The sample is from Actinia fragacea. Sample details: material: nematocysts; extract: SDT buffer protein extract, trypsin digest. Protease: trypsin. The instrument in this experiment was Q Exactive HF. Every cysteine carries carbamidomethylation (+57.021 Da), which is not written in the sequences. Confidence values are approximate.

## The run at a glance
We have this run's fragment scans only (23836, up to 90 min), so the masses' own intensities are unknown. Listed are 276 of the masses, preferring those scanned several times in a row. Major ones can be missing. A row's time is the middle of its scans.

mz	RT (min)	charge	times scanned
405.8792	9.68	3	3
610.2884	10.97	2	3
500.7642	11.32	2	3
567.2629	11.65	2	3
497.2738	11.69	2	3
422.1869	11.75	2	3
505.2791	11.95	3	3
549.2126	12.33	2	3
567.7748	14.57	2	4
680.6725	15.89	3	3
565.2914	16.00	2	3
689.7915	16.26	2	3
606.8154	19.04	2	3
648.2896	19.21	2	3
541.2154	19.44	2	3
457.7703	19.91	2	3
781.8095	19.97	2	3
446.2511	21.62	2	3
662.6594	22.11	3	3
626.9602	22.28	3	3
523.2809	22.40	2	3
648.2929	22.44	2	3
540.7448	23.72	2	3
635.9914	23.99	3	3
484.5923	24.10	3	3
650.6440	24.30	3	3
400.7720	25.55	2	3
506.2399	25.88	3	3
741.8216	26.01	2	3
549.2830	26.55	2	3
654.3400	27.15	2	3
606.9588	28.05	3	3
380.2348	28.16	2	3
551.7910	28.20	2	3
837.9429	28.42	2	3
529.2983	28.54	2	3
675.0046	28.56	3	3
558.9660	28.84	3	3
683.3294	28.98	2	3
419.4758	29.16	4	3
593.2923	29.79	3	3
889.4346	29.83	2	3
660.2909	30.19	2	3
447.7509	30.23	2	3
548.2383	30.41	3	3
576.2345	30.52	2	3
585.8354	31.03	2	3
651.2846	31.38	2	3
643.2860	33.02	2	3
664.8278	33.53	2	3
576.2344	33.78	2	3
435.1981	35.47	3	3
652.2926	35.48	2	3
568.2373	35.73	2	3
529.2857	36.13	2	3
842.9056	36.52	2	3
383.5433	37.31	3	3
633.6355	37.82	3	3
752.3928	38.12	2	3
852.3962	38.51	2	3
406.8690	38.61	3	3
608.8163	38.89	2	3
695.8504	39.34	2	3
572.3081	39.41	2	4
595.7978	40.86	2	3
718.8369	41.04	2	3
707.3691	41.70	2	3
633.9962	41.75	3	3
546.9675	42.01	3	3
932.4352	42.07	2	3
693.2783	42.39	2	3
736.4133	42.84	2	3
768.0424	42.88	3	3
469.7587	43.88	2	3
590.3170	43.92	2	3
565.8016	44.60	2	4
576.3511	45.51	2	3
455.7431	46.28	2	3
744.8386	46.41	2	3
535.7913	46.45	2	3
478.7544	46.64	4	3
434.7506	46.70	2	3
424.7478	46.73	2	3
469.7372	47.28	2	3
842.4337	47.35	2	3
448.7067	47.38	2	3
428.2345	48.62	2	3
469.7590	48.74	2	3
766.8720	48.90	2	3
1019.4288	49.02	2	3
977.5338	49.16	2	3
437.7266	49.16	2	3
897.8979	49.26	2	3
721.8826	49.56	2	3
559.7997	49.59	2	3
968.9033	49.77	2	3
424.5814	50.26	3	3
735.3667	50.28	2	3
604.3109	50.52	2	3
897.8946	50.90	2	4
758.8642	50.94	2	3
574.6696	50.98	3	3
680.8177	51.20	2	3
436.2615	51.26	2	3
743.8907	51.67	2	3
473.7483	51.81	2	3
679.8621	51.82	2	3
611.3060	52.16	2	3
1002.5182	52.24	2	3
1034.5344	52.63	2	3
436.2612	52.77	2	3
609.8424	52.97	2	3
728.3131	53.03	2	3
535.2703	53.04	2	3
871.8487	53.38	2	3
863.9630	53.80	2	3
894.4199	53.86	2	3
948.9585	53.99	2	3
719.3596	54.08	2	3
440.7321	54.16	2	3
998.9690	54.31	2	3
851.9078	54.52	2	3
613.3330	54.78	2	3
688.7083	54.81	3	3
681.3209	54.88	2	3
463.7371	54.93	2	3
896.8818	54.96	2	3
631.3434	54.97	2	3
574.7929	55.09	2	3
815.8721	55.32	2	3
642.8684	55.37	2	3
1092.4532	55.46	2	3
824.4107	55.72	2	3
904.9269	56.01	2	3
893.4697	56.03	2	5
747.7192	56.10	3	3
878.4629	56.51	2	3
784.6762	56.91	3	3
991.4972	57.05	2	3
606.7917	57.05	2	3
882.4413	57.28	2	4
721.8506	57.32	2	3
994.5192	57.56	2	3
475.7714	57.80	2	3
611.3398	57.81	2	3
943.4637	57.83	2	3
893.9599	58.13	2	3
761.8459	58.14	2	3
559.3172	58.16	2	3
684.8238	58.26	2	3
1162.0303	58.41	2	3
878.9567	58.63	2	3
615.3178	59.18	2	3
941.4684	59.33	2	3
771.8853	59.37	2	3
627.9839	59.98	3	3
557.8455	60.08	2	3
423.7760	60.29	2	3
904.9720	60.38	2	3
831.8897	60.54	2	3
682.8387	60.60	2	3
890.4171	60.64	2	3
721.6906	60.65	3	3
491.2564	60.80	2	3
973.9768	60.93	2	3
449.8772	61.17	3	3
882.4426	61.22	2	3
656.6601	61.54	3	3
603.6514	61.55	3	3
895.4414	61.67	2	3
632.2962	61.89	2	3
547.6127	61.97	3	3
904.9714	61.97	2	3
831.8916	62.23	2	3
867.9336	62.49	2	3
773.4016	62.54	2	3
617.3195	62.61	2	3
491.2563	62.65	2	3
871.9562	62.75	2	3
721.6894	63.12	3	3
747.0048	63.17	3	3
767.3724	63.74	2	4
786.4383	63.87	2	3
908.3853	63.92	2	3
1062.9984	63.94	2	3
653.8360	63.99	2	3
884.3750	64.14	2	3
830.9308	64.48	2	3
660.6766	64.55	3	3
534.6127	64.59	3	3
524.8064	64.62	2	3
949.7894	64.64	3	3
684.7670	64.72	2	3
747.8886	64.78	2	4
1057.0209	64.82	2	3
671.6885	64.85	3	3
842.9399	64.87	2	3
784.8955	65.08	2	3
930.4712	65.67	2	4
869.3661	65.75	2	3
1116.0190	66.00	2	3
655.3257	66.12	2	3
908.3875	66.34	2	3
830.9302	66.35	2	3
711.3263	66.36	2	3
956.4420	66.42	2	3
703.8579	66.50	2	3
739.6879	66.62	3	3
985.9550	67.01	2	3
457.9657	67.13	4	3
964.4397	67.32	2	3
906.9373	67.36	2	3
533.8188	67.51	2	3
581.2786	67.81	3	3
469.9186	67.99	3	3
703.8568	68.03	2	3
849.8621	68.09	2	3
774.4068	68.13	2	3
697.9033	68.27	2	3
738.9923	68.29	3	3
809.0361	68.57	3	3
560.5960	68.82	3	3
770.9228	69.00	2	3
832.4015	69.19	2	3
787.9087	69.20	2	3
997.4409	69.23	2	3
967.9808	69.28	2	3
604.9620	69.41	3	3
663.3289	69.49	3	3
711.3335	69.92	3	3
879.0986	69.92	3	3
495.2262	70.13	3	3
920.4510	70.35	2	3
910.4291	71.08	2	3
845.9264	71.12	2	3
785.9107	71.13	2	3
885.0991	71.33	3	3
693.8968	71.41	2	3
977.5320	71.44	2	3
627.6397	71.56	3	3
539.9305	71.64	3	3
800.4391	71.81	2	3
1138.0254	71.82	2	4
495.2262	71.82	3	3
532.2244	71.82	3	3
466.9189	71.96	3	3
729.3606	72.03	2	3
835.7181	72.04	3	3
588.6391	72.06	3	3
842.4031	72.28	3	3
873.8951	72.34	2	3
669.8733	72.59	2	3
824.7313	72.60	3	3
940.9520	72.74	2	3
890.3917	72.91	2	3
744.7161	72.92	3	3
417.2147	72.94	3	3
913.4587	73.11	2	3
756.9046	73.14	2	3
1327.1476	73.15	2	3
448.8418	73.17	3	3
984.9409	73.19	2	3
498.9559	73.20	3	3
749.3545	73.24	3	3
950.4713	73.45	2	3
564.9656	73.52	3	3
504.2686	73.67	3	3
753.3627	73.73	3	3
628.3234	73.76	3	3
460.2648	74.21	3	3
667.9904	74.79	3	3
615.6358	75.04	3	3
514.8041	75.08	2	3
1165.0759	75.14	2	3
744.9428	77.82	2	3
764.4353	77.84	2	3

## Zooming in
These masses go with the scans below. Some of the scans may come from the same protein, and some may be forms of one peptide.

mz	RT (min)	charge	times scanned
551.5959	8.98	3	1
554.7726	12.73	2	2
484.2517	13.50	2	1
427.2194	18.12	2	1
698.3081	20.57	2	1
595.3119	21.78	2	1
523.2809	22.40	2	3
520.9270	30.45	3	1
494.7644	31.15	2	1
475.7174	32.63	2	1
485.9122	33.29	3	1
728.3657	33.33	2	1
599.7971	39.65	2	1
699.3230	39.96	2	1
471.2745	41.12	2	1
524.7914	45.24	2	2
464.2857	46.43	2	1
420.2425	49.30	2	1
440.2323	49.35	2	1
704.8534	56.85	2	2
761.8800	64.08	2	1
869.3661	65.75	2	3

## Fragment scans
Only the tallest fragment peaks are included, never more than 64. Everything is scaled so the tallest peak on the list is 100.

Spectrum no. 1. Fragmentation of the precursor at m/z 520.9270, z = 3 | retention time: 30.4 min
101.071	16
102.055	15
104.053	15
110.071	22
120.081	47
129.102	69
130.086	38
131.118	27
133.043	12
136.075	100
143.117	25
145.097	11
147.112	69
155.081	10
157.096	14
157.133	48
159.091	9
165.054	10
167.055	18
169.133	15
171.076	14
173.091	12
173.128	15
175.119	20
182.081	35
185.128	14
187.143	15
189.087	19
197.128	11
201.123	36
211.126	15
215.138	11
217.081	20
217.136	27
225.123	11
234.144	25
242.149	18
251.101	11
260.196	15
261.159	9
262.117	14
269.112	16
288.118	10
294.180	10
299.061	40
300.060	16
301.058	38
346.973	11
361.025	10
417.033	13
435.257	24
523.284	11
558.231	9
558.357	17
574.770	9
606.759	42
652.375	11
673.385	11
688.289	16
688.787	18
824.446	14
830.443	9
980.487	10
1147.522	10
Peak labels:
147.112	y1 +K
234.144	y2 +S
830.443	y7
242.149	b2 +LQ
129.102	y1-H2O
130.086	y1-NH3
225.123	b2-NH3
101.071	immonium Q
110.071	immonium H
120.081	immonium F
ID: LQATSDDAQHFISK
Probability: 0.90

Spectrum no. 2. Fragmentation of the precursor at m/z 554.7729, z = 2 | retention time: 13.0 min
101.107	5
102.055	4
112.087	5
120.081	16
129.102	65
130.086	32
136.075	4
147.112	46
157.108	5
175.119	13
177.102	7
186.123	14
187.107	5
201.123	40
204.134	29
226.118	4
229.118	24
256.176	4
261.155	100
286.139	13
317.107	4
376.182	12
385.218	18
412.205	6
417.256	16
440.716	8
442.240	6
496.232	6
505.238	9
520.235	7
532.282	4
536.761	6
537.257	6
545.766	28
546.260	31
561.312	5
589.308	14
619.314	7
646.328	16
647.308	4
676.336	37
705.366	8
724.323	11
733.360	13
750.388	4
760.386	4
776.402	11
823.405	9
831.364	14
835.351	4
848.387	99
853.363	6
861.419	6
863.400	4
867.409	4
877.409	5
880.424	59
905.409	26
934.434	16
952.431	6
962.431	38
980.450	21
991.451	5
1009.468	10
Peak labels: none made
ID: not identified

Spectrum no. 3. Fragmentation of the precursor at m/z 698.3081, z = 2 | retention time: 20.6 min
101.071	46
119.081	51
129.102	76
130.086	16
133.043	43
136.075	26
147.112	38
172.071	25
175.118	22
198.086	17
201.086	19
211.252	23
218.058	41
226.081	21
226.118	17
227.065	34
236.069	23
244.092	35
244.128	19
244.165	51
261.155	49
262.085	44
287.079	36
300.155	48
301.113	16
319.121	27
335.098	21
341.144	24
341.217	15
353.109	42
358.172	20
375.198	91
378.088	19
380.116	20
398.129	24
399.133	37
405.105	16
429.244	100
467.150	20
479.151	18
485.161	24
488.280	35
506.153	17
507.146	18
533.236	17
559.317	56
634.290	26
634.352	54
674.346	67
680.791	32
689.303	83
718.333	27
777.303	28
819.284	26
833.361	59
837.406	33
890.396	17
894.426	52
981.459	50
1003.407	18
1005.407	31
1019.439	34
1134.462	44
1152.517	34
Peak labels:
147.112	y1 +K
261.155	y2 +N
375.198	y3 +N
488.280	y4 +L
559.317	y5 +A
674.346	y6 +D
837.406	y7 +Y
894.426	y8 +G
981.459	y9 +S
1152.517	y11 +GN
244.092	b2 +QD
301.113	b3 +G
129.102	y1-H2O
130.086	y1-NH3
244.128	y2-NH3
358.172	y3-NH3
226.081	b2-H2O
227.065	b2-NH3
398.129	b4-NH3
485.161	b5-NH3
819.284	b8-H2O
1003.407	b10-H2O
101.071	a1
689.303	parent-H2O 2+
172.071	GN internal
300.155	DAL internal
136.075	immonium Y
ID: QDGNSGYDALNNK
Probability: 0.99

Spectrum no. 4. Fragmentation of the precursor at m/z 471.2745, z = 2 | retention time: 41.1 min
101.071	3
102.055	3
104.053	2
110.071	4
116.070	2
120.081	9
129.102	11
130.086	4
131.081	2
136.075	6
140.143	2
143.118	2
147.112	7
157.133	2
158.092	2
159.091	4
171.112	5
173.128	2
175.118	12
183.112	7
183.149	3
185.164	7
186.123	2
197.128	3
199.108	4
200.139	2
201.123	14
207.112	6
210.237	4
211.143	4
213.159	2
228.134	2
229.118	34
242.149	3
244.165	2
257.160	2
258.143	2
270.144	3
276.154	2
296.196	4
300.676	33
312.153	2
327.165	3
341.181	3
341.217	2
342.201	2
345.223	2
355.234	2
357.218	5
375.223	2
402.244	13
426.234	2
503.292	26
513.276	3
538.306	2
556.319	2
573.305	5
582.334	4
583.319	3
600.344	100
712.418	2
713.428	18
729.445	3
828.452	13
Peak labels:
175.118	y1 +R
345.223	y3 +AV
402.244	y4 +G
503.292	y5 +T
600.344	y6 +P
300.676	y6 2+
713.428	y7 +L
357.218	y7 2+
828.452	y8 +D
229.118	b2 +LD
342.201	b3 +L
158.092	y1-NH3
257.160	y2-NH3
582.334	y6-H2O
583.319	y6-NH3
201.123	a2
143.118	AV-CO internal
171.112	AV internal
183.149	LP-CO internal
199.108	PT internal
211.143	LP internal
228.134	GAV internal
327.165	PTGA internal
426.234	PTGAV internal
ID: LDLPTGAVR
Probability: 0.99

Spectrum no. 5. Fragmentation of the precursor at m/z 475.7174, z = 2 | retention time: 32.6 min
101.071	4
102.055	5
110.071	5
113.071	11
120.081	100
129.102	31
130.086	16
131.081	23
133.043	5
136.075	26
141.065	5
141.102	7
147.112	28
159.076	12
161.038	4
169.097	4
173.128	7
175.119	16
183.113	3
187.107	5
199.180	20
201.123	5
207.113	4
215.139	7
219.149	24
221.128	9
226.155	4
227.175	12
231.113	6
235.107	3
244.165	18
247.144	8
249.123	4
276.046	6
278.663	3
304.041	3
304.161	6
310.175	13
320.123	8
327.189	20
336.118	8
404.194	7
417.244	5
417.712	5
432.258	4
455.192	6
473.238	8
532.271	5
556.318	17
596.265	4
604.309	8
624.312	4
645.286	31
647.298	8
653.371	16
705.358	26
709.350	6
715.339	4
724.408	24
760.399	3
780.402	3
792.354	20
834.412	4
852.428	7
Peak labels: none made
ID: no confident match

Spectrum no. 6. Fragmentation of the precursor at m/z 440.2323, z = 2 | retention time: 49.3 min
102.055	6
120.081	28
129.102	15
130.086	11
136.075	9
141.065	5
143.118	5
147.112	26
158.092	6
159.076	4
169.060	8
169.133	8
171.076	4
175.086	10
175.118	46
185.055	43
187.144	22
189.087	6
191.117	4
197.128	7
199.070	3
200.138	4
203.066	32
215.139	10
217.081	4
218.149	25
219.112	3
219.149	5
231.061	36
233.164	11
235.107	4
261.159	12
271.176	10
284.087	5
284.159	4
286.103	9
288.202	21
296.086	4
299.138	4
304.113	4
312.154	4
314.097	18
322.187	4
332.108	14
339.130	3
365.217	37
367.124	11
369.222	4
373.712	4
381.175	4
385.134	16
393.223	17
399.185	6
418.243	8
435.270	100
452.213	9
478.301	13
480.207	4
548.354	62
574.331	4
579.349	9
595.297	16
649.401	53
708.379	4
Peak labels:
175.118	y1 +R
288.202	y2 +L
435.270	y3 +F
548.354	y4 +L
649.401	y5 +T
231.061	b2 +DD
332.108	b3 +T
158.092	y1-NH3
271.176	y2-NH3
418.243	y3-NH3
373.712	y6-H2O 2+
314.097	b3-H2O
203.066	a2
304.113	a3
187.144	TL-CO internal
189.087	DT-CO internal
197.128	TL-H2O internal
199.070	DT-H2O internal
215.139	TL internal
217.081	DT internal
233.164	LF-CO internal
261.159	LF internal
120.081	immonium F
ID: DDTLFLR
Probability: 0.99

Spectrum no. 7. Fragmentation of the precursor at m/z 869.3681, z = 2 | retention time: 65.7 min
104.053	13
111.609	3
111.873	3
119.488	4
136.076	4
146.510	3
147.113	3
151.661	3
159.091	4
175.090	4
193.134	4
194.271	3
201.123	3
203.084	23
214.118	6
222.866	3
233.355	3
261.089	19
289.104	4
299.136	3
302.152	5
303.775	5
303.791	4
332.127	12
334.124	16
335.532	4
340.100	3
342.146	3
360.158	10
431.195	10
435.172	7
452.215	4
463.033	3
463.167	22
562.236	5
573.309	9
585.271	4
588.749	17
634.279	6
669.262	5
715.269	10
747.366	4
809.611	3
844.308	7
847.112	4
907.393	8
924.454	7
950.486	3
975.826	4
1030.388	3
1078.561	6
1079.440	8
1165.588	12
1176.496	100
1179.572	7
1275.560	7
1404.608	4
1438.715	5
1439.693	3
Peak labels:
147.113	y1 +K
634.279	y5
747.366	y6 +L
907.393	y7 +C
1079.440	y9 +GD
1176.496	y10 +P
588.749	y10 2+
1275.560	y11 +V
1404.608	y12 +E
203.084	b2 +MA
334.124	b3 +M
463.167	b4 +E
562.236	b5 +V
175.090	a2
435.172	a4
261.089	ME internal
332.127	AME internal
342.146	MEV-H2O internal
360.158	MEV internal
431.195	AMEV internal
104.053	immonium M
159.091	immonium W
ID: MAMEVPGDCLGDEWK
Probability: 0.99

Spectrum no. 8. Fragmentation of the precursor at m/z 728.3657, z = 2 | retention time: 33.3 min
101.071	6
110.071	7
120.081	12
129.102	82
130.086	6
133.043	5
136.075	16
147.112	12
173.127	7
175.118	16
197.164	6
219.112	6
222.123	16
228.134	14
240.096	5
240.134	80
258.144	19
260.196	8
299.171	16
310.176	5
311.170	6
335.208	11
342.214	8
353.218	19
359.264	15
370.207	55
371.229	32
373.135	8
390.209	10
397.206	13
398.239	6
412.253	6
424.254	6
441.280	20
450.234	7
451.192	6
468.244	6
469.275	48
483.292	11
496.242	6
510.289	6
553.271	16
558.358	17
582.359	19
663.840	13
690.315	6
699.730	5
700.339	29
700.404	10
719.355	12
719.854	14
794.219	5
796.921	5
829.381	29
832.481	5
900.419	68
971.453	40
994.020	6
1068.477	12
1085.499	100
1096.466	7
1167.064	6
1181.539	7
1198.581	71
Peak labels:
175.118	y1 +R
390.209	y3 +TN
553.271	y4 +Y
700.339	y5 +F
829.381	y6 +E
900.419	y7 +A
971.453	y8 +A
1085.499	y9 +N
1198.581	y10 +I
663.840	y11 2+ +K
258.144	b2 +EK
371.229	b3 +I
1068.477	y9-NH3
240.134	b2-H2O
353.218	b3-H2O
468.244	b4-NH3
719.355	parent-H2O 2+
719.854	parent-NH3 2+
228.134	IN internal
299.171	INA internal
370.207	INAA internal
120.081	immonium F
136.075	immonium Y
ID: EKINAAEFYTNR
Probability: 0.99

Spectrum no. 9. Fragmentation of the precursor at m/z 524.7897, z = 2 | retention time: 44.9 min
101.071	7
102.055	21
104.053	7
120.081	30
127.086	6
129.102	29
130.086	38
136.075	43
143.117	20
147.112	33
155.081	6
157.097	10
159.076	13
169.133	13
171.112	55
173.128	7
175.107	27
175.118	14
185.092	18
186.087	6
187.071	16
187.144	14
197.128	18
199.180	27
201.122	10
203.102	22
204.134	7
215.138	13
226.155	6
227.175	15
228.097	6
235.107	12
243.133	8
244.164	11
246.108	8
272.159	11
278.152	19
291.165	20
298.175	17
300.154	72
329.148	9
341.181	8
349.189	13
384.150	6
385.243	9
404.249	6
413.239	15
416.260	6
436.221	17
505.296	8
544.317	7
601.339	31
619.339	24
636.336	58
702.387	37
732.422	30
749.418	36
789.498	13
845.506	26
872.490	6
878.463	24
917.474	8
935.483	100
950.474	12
Peak labels: none made
ID: none found

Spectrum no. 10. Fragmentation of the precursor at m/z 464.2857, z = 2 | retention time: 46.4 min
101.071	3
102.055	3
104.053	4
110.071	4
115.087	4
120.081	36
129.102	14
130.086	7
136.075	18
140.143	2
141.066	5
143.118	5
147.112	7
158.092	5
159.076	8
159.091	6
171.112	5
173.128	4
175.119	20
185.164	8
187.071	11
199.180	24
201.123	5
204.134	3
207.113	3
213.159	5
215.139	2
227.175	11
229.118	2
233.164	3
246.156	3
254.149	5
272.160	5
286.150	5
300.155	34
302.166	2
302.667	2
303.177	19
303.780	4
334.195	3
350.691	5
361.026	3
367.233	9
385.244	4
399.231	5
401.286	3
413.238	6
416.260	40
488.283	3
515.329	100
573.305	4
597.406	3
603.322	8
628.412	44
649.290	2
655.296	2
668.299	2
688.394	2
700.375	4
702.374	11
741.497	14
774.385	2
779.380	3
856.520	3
Peak labels:
175.119	y1 +R
246.156	y2 +A
303.177	y3 +G
416.260	y4 +I
515.329	y5 +V
628.412	y6 +I
741.497	y7 +L
856.520	y8 +D
187.071	b2 +AD
300.155	b3 +L
413.238	b4 +I
158.092	y1-NH3
286.150	y3-NH3
399.231	y4-NH3
159.076	a2
272.160	a3
385.244	a4
143.118	IG-CO internal
171.112	IG internal
185.164	IV-CO internal
199.180	LI-CO internal
201.123	DL-CO internal
213.159	IV internal
227.175	LI internal
229.118	DL internal
ID: ADLIVIGAR
Probability: 0.99

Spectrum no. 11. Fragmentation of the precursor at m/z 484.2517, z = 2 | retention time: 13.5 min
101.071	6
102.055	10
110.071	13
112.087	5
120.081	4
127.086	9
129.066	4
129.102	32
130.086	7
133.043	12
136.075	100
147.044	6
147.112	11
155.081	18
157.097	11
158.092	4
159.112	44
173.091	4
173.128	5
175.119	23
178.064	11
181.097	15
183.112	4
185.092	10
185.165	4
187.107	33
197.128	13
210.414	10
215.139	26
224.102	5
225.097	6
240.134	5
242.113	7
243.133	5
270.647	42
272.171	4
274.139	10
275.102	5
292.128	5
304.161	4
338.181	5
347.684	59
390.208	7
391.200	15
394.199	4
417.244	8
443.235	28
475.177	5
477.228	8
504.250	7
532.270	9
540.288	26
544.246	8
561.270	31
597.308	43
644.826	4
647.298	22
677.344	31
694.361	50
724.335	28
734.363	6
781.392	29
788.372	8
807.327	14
Peak labels:
175.119	y1 +R
443.235	y4 +PGN
540.288	y5 +P
270.647	y5 2+
597.308	y6 +G
694.361	y7 +P
347.684	y7 2+
781.392	y8 +S
391.200	y8 2+
187.107	b2 +SV
274.139	b3 +S
158.092	y1-NH3
159.112	a2
127.086	PG-CO internal
155.081	PG internal
157.097	SP-CO internal
185.092	SP internal
224.102	SPG-H2O internal
242.113	SPG internal
112.087	immonium R-NH3
ID: SVSPGPPGNR
Probability: 0.99

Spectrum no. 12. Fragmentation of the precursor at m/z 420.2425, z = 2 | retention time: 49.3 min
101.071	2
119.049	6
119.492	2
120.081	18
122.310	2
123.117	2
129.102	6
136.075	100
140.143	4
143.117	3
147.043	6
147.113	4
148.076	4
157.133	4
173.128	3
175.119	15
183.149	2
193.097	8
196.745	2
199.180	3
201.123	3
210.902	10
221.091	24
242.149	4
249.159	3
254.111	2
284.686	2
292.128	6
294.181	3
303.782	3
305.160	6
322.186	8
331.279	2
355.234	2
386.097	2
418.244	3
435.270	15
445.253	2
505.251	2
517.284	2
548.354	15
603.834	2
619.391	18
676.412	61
Peak labels:
175.119	y1 +R
322.186	y2 +F
435.270	y3 +L
548.354	y4 +I
619.391	y5 +A
676.412	y6 +G
221.091	b2 +YG
292.128	b3 +A
305.160	y2-NH3
418.244	y3-NH3
193.097	a2
242.149	GAI internal
355.234	GAIL internal
120.081	immonium F
136.075	immonium Y
ID: YGAILFR
Probability: 0.99

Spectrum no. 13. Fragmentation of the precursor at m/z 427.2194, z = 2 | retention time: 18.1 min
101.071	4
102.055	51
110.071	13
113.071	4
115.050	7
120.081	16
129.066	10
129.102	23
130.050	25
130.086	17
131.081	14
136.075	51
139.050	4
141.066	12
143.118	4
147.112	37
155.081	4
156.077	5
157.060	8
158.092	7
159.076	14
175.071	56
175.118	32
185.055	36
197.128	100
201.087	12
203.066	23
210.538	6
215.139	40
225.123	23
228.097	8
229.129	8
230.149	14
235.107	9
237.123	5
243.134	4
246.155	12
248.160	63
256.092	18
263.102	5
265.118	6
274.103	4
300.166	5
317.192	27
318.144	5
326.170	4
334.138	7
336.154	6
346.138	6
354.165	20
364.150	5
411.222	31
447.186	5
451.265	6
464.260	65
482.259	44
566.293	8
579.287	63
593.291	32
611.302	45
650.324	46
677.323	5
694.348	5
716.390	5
Peak labels:
147.112	y1 +K
248.160	y2 +T
411.222	y3 +Y
482.259	y4 +A
611.302	y5 +E
243.134	b2 +EL
129.102	y1-H2O
130.086	y1-NH3
230.149	y2-H2O
593.291	y5-H2O
225.123	b2-H2O
354.165	b3-H2O
102.055	a1
215.139	a2
318.144	AYT-H2O internal
336.154	AYT internal
346.138	EAY-H2O internal
364.150	EAY internal
136.075	immonium Y
ID: ELEAYTK
Probability: 0.99
Further peaks fit a co-eluting peptide: DSADFAAR/2 at m/z 426.70, with y1 175.118, b2 203.066, y2 246.155, b3 274.103, y3 317.192, y4 464.260, y5 579.287, y6 650.324

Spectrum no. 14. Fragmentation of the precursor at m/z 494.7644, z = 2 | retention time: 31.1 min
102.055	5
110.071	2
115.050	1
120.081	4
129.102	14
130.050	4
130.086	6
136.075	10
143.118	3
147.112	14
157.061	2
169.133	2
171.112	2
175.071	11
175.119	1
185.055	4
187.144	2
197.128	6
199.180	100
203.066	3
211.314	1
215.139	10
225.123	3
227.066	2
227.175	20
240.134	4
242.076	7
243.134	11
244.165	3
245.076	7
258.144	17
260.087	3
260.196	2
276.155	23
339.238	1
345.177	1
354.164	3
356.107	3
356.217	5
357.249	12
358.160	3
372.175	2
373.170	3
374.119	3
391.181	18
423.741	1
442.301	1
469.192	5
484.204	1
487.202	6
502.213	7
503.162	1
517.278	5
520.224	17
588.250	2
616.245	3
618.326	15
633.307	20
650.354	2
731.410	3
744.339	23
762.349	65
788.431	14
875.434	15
Peak labels:
147.112	y1 +K
276.155	y2 +E
391.181	y3 +D
520.224	y4 +E
633.307	y5 +I
762.349	y6 +E
875.434	y7 +I
227.175	b2 +LI
356.217	b3 +E
129.102	y1-H2O
130.086	y1-NH3
258.144	y2-H2O
373.170	y3-H2O
502.213	y4-H2O
744.339	y6-H2O
199.180	a2
215.139	IE-CO internal
225.123	IE-H2O internal
227.066	ED-H2O internal
243.134	IE internal
245.076	ED internal
354.164	EIE-H2O internal
356.107	EDE-H2O internal
358.160	IED internal
372.175	EIE internal
374.119	EDE internal
487.202	EIED internal
102.055	immonium E
ID: LIEIEDEK
Probability: 0.99

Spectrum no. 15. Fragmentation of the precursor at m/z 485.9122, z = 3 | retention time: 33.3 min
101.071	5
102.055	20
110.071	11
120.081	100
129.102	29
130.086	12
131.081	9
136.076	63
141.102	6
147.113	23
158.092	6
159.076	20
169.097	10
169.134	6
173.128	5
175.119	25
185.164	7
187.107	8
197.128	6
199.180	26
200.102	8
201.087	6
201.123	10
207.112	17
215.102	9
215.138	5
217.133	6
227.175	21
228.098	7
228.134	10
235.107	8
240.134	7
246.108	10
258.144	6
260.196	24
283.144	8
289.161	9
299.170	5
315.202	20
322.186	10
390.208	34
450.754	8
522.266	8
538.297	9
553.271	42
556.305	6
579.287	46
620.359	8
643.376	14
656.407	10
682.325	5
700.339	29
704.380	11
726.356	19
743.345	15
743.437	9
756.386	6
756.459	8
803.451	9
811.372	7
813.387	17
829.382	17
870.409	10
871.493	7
The same neutral mass as scan 8, in a different charge state and at about the same time. Shared peaks include scan 8's b2, y1, y3, y4, y5 and y6.
Peak labels:
175.119	y1 +R
289.161	y2 +N
390.208	y3 +T
553.271	y4 +Y
700.339	y5 +F
829.382	y6 +E
258.144	b2 +EK
556.305	b5 +INA
756.386	b7 +AE
158.092	y1-NH3
682.325	y5-H2O
811.372	y6-H2O
240.134	b2-H2O
538.297	b5-H2O
102.055	a1
201.087	AE internal
228.134	IN internal
299.170	INA internal
120.081	immonium F
136.076	immonium Y
ID: EKINAAEFYTNR
Probability: 0.99

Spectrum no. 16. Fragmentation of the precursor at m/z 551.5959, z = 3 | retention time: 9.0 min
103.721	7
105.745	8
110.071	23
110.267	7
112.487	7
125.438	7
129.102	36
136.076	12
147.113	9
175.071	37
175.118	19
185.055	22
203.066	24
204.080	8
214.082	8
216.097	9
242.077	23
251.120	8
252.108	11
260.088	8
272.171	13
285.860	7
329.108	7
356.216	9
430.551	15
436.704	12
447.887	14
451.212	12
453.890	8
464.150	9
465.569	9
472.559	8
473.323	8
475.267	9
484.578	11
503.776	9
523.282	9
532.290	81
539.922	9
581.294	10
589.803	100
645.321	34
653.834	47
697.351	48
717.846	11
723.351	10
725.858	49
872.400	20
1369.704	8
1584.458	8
Peak labels:
175.118	y1 +R
356.216	y6 2+
475.267	y8 2+ +HT
503.776	y9 2+ +G
532.290	y10 2+ +G
589.803	y11 2+ +D
653.834	y12 2+ +Q
697.351	y13 2+ +S
725.858	y14 2+ +G
203.066	b2 +DS
260.088	b3 +G
523.282	y10-H2O 2+
581.294	y11-NH3 2+
645.321	y12-NH3 2+
185.055	b2-H2O
242.077	b3-H2O
329.108	b4-H2O
175.071	a2
216.097	SQ internal
252.108	GGH internal
110.071	immonium H
ID: DSGSQDGGHTPSRPVR
Probability: 0.99

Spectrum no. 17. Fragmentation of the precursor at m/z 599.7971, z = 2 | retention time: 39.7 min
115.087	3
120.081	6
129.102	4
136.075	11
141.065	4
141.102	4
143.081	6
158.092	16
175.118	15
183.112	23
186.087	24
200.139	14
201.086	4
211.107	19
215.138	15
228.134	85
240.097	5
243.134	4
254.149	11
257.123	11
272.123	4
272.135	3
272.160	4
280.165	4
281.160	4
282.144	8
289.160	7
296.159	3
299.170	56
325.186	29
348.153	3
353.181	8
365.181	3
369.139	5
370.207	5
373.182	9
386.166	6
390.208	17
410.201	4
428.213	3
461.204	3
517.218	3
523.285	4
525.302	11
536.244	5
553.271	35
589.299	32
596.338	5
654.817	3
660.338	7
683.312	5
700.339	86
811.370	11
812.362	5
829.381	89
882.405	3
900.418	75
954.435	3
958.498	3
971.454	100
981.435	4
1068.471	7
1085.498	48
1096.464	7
Relative to scan 15, this peptide measures about 257.14 Da lighter. Shared peaks include scan 15's y1, y2, y3, y4, y5 and y6. Moved by the same mass: scan 15's b5 to 299.170 (b3 here).
Peak labels:
175.118	y1 +R
289.160	y2 +N
390.208	y3 +T
553.271	y4 +Y
700.339	y5 +F
829.381	y6 +E
900.418	y7 +A
971.454	y8 +A
1085.498	y9 +N
228.134	b2 +IN
299.170	b3 +A
370.207	b4 +A
158.092	y1-NH3
272.135	y2-NH3
373.182	y3-NH3
536.244	y4-NH3
683.312	y5-NH3
811.370	y6-H2O
812.362	y6-NH3
882.405	y7-H2O
954.435	y8-NH3
1068.471	y9-NH3
211.107	b2-NH3
281.160	b3-H2O
282.144	b3-NH3
353.181	b4-NH3
200.139	a2
115.087	AA-CO internal
143.081	AA internal
186.087	NA internal
201.086	AE internal
257.123	NAA internal
272.123	AAE internal
348.153	AEF internal
386.166	NAAE internal
120.081	immonium F
136.075	immonium Y
ID: INAAEFYTNR
Probability: 0.99

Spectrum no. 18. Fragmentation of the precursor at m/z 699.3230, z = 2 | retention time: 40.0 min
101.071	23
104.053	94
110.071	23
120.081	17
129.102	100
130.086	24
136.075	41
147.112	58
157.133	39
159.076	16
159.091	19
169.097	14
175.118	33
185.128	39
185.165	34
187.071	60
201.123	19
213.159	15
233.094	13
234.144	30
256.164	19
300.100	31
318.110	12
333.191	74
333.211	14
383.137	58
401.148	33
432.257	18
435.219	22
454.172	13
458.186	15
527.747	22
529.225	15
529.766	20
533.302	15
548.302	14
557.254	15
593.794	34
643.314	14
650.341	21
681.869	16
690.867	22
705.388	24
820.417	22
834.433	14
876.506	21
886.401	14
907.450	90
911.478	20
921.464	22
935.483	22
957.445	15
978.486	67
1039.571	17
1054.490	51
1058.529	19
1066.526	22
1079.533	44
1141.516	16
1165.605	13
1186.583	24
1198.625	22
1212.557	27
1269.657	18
Peak labels:
147.112	y1 +K
333.191	y2 +W
432.257	y3 +V
533.302	y4 +T
705.388	y6 +TA
820.417	y7 +D
907.450	y8 +S
978.486	y9 +A
1079.533	y10 +T
187.071	b2 +EG
318.110	b3 +M
129.102	y1-H2O
130.086	y1-NH3
300.100	b3-H2O
401.148	b4-H2O
159.076	a2
104.053	immonium M
159.091	immonium W
ID: EGMTASDTATVWK via the M+1 peak
Probability: 0.99

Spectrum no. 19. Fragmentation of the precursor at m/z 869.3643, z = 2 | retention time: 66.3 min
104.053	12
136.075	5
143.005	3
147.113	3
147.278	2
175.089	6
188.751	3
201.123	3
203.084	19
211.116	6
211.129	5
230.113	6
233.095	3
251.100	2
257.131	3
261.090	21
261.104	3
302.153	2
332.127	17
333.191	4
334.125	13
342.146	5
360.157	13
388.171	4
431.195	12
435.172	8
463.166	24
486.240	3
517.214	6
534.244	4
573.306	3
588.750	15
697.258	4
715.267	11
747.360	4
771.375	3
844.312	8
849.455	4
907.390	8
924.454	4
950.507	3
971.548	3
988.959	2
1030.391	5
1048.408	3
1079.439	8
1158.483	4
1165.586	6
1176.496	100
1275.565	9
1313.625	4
Same precursor as scan 7. Recurring here: scan 7's b4, y1, y6, y7, y9, y10, y10 2+ and y11.
Peak labels:
147.113	y1 +K
333.191	y2 +W
747.360	y6
907.390	y7 +C
1079.439	y9 +GD
1176.496	y10 +P
588.750	y10 2+
1275.565	y11 +V
203.084	b2 +MA
334.125	b3 +M
463.166	b4 +E
1158.483	y10-H2O
175.089	a2
435.172	a4
233.095	ME-CO internal
261.090	ME internal
332.127	AME internal
342.146	MEV-H2O internal
360.157	MEV internal
431.195	AMEV internal
104.053	immonium M
ID: MAMEVPGDCLGDEWK
Probability: 0.99

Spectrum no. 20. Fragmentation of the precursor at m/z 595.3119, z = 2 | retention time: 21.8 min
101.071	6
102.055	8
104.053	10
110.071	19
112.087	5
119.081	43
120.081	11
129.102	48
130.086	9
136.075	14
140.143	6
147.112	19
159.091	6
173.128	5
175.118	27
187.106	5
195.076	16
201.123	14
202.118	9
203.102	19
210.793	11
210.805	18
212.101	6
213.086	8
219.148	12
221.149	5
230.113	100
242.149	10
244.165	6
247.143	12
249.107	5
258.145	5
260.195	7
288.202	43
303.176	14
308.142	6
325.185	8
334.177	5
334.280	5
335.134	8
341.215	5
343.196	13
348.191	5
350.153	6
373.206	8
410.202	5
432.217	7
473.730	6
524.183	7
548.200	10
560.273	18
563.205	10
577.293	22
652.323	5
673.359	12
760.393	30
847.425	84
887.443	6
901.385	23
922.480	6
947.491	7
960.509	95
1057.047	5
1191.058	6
Peak labels:
175.118	y1 +R
303.176	y2 +Q
432.217	y3 +E
560.273	y4 +Q
673.359	y5 +L
760.393	y6 +S
847.425	y7 +S
960.509	y8 +I
230.113	b2 +TQ
343.196	b3 +I
887.443	b8
212.101	b2-H2O
213.086	b2-NH3
325.185	b3-H2O
202.118	a2
173.128	IS-CO internal
201.123	IS internal
242.149	QI internal
101.071	immonium Q
102.055	immonium E
112.087	immonium R-NH3
ID: TQISSLQEQR
Probability: 0.99

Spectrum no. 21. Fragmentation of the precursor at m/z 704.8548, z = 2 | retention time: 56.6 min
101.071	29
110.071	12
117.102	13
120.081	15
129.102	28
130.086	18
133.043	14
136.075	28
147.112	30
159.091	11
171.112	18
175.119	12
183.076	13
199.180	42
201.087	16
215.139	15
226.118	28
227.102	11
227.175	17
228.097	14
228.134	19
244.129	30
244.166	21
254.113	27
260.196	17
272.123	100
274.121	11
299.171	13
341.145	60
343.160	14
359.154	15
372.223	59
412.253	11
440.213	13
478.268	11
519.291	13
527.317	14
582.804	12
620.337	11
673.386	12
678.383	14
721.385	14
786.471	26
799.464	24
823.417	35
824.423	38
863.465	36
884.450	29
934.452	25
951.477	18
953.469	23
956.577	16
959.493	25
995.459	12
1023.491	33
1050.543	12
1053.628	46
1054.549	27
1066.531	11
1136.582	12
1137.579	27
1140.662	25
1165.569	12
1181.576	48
Peak labels:
147.112	y1 +K
260.196	y2 +L
823.417	y7
951.477	y8 +Q
1050.543	y9 +V
1137.579	y10 +S
201.087	b2 +[Acetyl]-AS
272.123	b3 +A
359.154	b4 +S
129.102	y1-H2O
130.086	y1-NH3
934.452	y8-NH3
183.076	b2-H2O
254.113	b3-H2O
341.145	b4-H2O
440.213	b5-H2O
244.129	a3
101.071	immonium Q
136.075	immonium Y
ID: [Acetyl]-ASASVQGYDEVLK
Probability: 0.99

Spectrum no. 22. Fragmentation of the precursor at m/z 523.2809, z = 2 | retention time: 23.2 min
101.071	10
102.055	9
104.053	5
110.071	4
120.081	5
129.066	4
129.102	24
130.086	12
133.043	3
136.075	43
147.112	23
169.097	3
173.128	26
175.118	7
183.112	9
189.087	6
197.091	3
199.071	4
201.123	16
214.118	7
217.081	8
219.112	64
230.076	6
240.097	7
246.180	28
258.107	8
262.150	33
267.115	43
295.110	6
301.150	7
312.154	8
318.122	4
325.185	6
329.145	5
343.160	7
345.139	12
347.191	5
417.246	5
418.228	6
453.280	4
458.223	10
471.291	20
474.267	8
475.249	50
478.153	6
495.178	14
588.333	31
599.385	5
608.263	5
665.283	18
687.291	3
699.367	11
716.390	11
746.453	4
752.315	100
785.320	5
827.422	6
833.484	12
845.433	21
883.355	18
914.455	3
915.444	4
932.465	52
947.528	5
Peak labels:
147.112	y1 +K
246.180	y2 +V
418.228	y4 +GD
475.249	y5 +G
588.333	y6 +I
716.390	y7 +Q
845.433	y8 +E
932.465	y9 +S
201.123	b2 +IS
458.223	b4 +EQ
129.102	y1-H2O
130.086	y1-NH3
699.367	y7-NH3
827.422	y8-H2O
914.455	y9-H2O
915.444	y9-NH3
183.112	b2-H2O
312.154	b3-H2O
173.128	a2
230.076	GGD internal
329.145	GGDV internal
343.160	IGGD internal
345.139	SEQ internal
101.071	immonium Q
102.055	immonium E
ID: ISEQIGGDVK
Probability: 0.99

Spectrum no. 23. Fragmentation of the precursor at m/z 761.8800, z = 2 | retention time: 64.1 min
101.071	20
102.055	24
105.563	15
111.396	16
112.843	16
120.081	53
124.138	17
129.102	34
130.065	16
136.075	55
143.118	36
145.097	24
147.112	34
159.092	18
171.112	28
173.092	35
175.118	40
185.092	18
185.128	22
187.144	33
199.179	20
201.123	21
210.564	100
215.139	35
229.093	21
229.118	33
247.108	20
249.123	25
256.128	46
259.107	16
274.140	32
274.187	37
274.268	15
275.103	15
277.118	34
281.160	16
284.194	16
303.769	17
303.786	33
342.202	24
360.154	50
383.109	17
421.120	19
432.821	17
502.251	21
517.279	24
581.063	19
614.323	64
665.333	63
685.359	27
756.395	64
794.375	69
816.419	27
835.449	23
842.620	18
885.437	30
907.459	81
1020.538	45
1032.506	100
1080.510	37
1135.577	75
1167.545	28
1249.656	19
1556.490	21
Peak labels:
175.118	y1 +R
274.187	y2 +V
614.323	y5 +PQD
685.359	y6 +A
756.395	y7 +A
885.437	y8 +E
1032.506	y9 +F
277.118	b2 +EF
259.107	b2-H2O
360.154	b3-H2O
102.055	a1
249.123	a2
101.071	immonium Q
120.081	immonium F
ID: EFTIFEAAPQDVR
Probability: 0.99

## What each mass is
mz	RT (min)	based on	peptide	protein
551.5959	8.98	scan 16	DSGSQDGGHTPSRPVR	non-specific serine/threonine protein kinase (A0A6P8HKP4)
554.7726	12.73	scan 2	no label	-
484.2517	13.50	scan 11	SVSPGPPGNR	non-specific serine/threonine protein kinase (A0A6P8HKP4)
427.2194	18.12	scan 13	ELEAYTK	Adenylyl cyclase-associated protein 1-like isoform X1 (A0A6P8HUW0)
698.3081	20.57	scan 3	QDGNSGYDALNNK	60 kDa heat shock protein, mitochondrial-like (A0A6P8HZE9)
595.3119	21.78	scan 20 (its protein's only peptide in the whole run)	TQISSLQEQR	Golgin subfamily B member 1-like (A0A6P8IQP0) (rests on one peptide)
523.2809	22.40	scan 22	ISEQIGGDVK	Adenylyl cyclase-associated protein 1-like isoform X1 (A0A6P8HUW0)
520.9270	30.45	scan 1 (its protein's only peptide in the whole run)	LQATSDDAQHFISK	Conserved oligomeric Golgi complex subunit 1 (A0A6P8IXZ8) (rests on one peptide)
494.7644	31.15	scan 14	LIEIEDEK	40S ribosomal protein S6 (A0A6P8HP05)
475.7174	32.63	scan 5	no label	-
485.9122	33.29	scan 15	EKINAAEFYTNR	Adenylyl cyclase-associated protein 1-like isoform X1 (A0A6P8HUW0)
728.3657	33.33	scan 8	EKINAAEFYTNR	Adenylyl cyclase-associated protein 1-like isoform X1 (A0A6P8HUW0)
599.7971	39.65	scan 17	INAAEFYTNR	Adenylyl cyclase-associated protein 1-like isoform X1 (A0A6P8HUW0)
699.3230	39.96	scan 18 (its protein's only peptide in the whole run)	EGMTASDTATVWK via the M+1 peak	Motile sperm domain-containing protein 2-like (A0A6P8HSH7) (rests on one peptide)
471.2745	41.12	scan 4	LDLPTGAVR	non-specific serine/threonine protein kinase (A0A6P8HKP4)
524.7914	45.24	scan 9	no label	-
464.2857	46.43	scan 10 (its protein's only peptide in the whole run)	ADLIVIGAR	Uncharacterized protein LOC116296727 isoform X1 (A0A6P8HZE4) (rests on one peptide)
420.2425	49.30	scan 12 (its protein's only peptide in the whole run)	YGAILFR	Uncharacterized protein LOC116306607 isoform X1 (A0A6P8J3G7) (rests on one peptide)
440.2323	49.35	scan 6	DDTLFLR	60 kDa heat shock protein, mitochondrial-like (A0A6P8HZE9)
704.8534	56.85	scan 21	[Acetyl]-ASASVQGYDEVLK	Adenylyl cyclase-associated protein 1-like isoform X1 (A0A6P8HUW0)
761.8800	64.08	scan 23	EFTIFEAAPQDVR	Serine/threonine-protein phosphatase (A0A6P8HBC2)
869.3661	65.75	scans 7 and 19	MAMEVPGDCLGDEWK	40S ribosomal protein S6 (A0A6P8HP05)

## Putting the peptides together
- Scans 3 and 6: 2 peptides of 60 kDa heat shock protein, mitochondrial-like (LOC116296731, A0A6P8HZE9, Actinia tenebrosa). These scans cover residues 362-368 and 506-518 of its 585 residues.
- Scans 4, 11 and 16: 3 peptides of non-specific serine/threonine protein kinase (LOC116293636, A0A6P8HKP4, Actinia tenebrosa). These scans cover residues 84-92, 293-308 and 324-333 of its 1114 residues.
- Scans 7, 14 and 19: 2 peptides of 40S ribosomal protein S6 (LOC116294612, A0A6P8HP05, Actinia tenebrosa). These scans cover residues 15-22 and 32-46 of its 245 residues.
- Scans 8, 13, 15, 17, 21 and 22: 5 peptides of Adenylyl cyclase-associated protein 1-like isoform X1 (LOC116295482, A0A6P8HUW0, Actinia tenebrosa). These scans cover residues 2-14, 23-32, 118-129 and 154-160 of its 171 residues.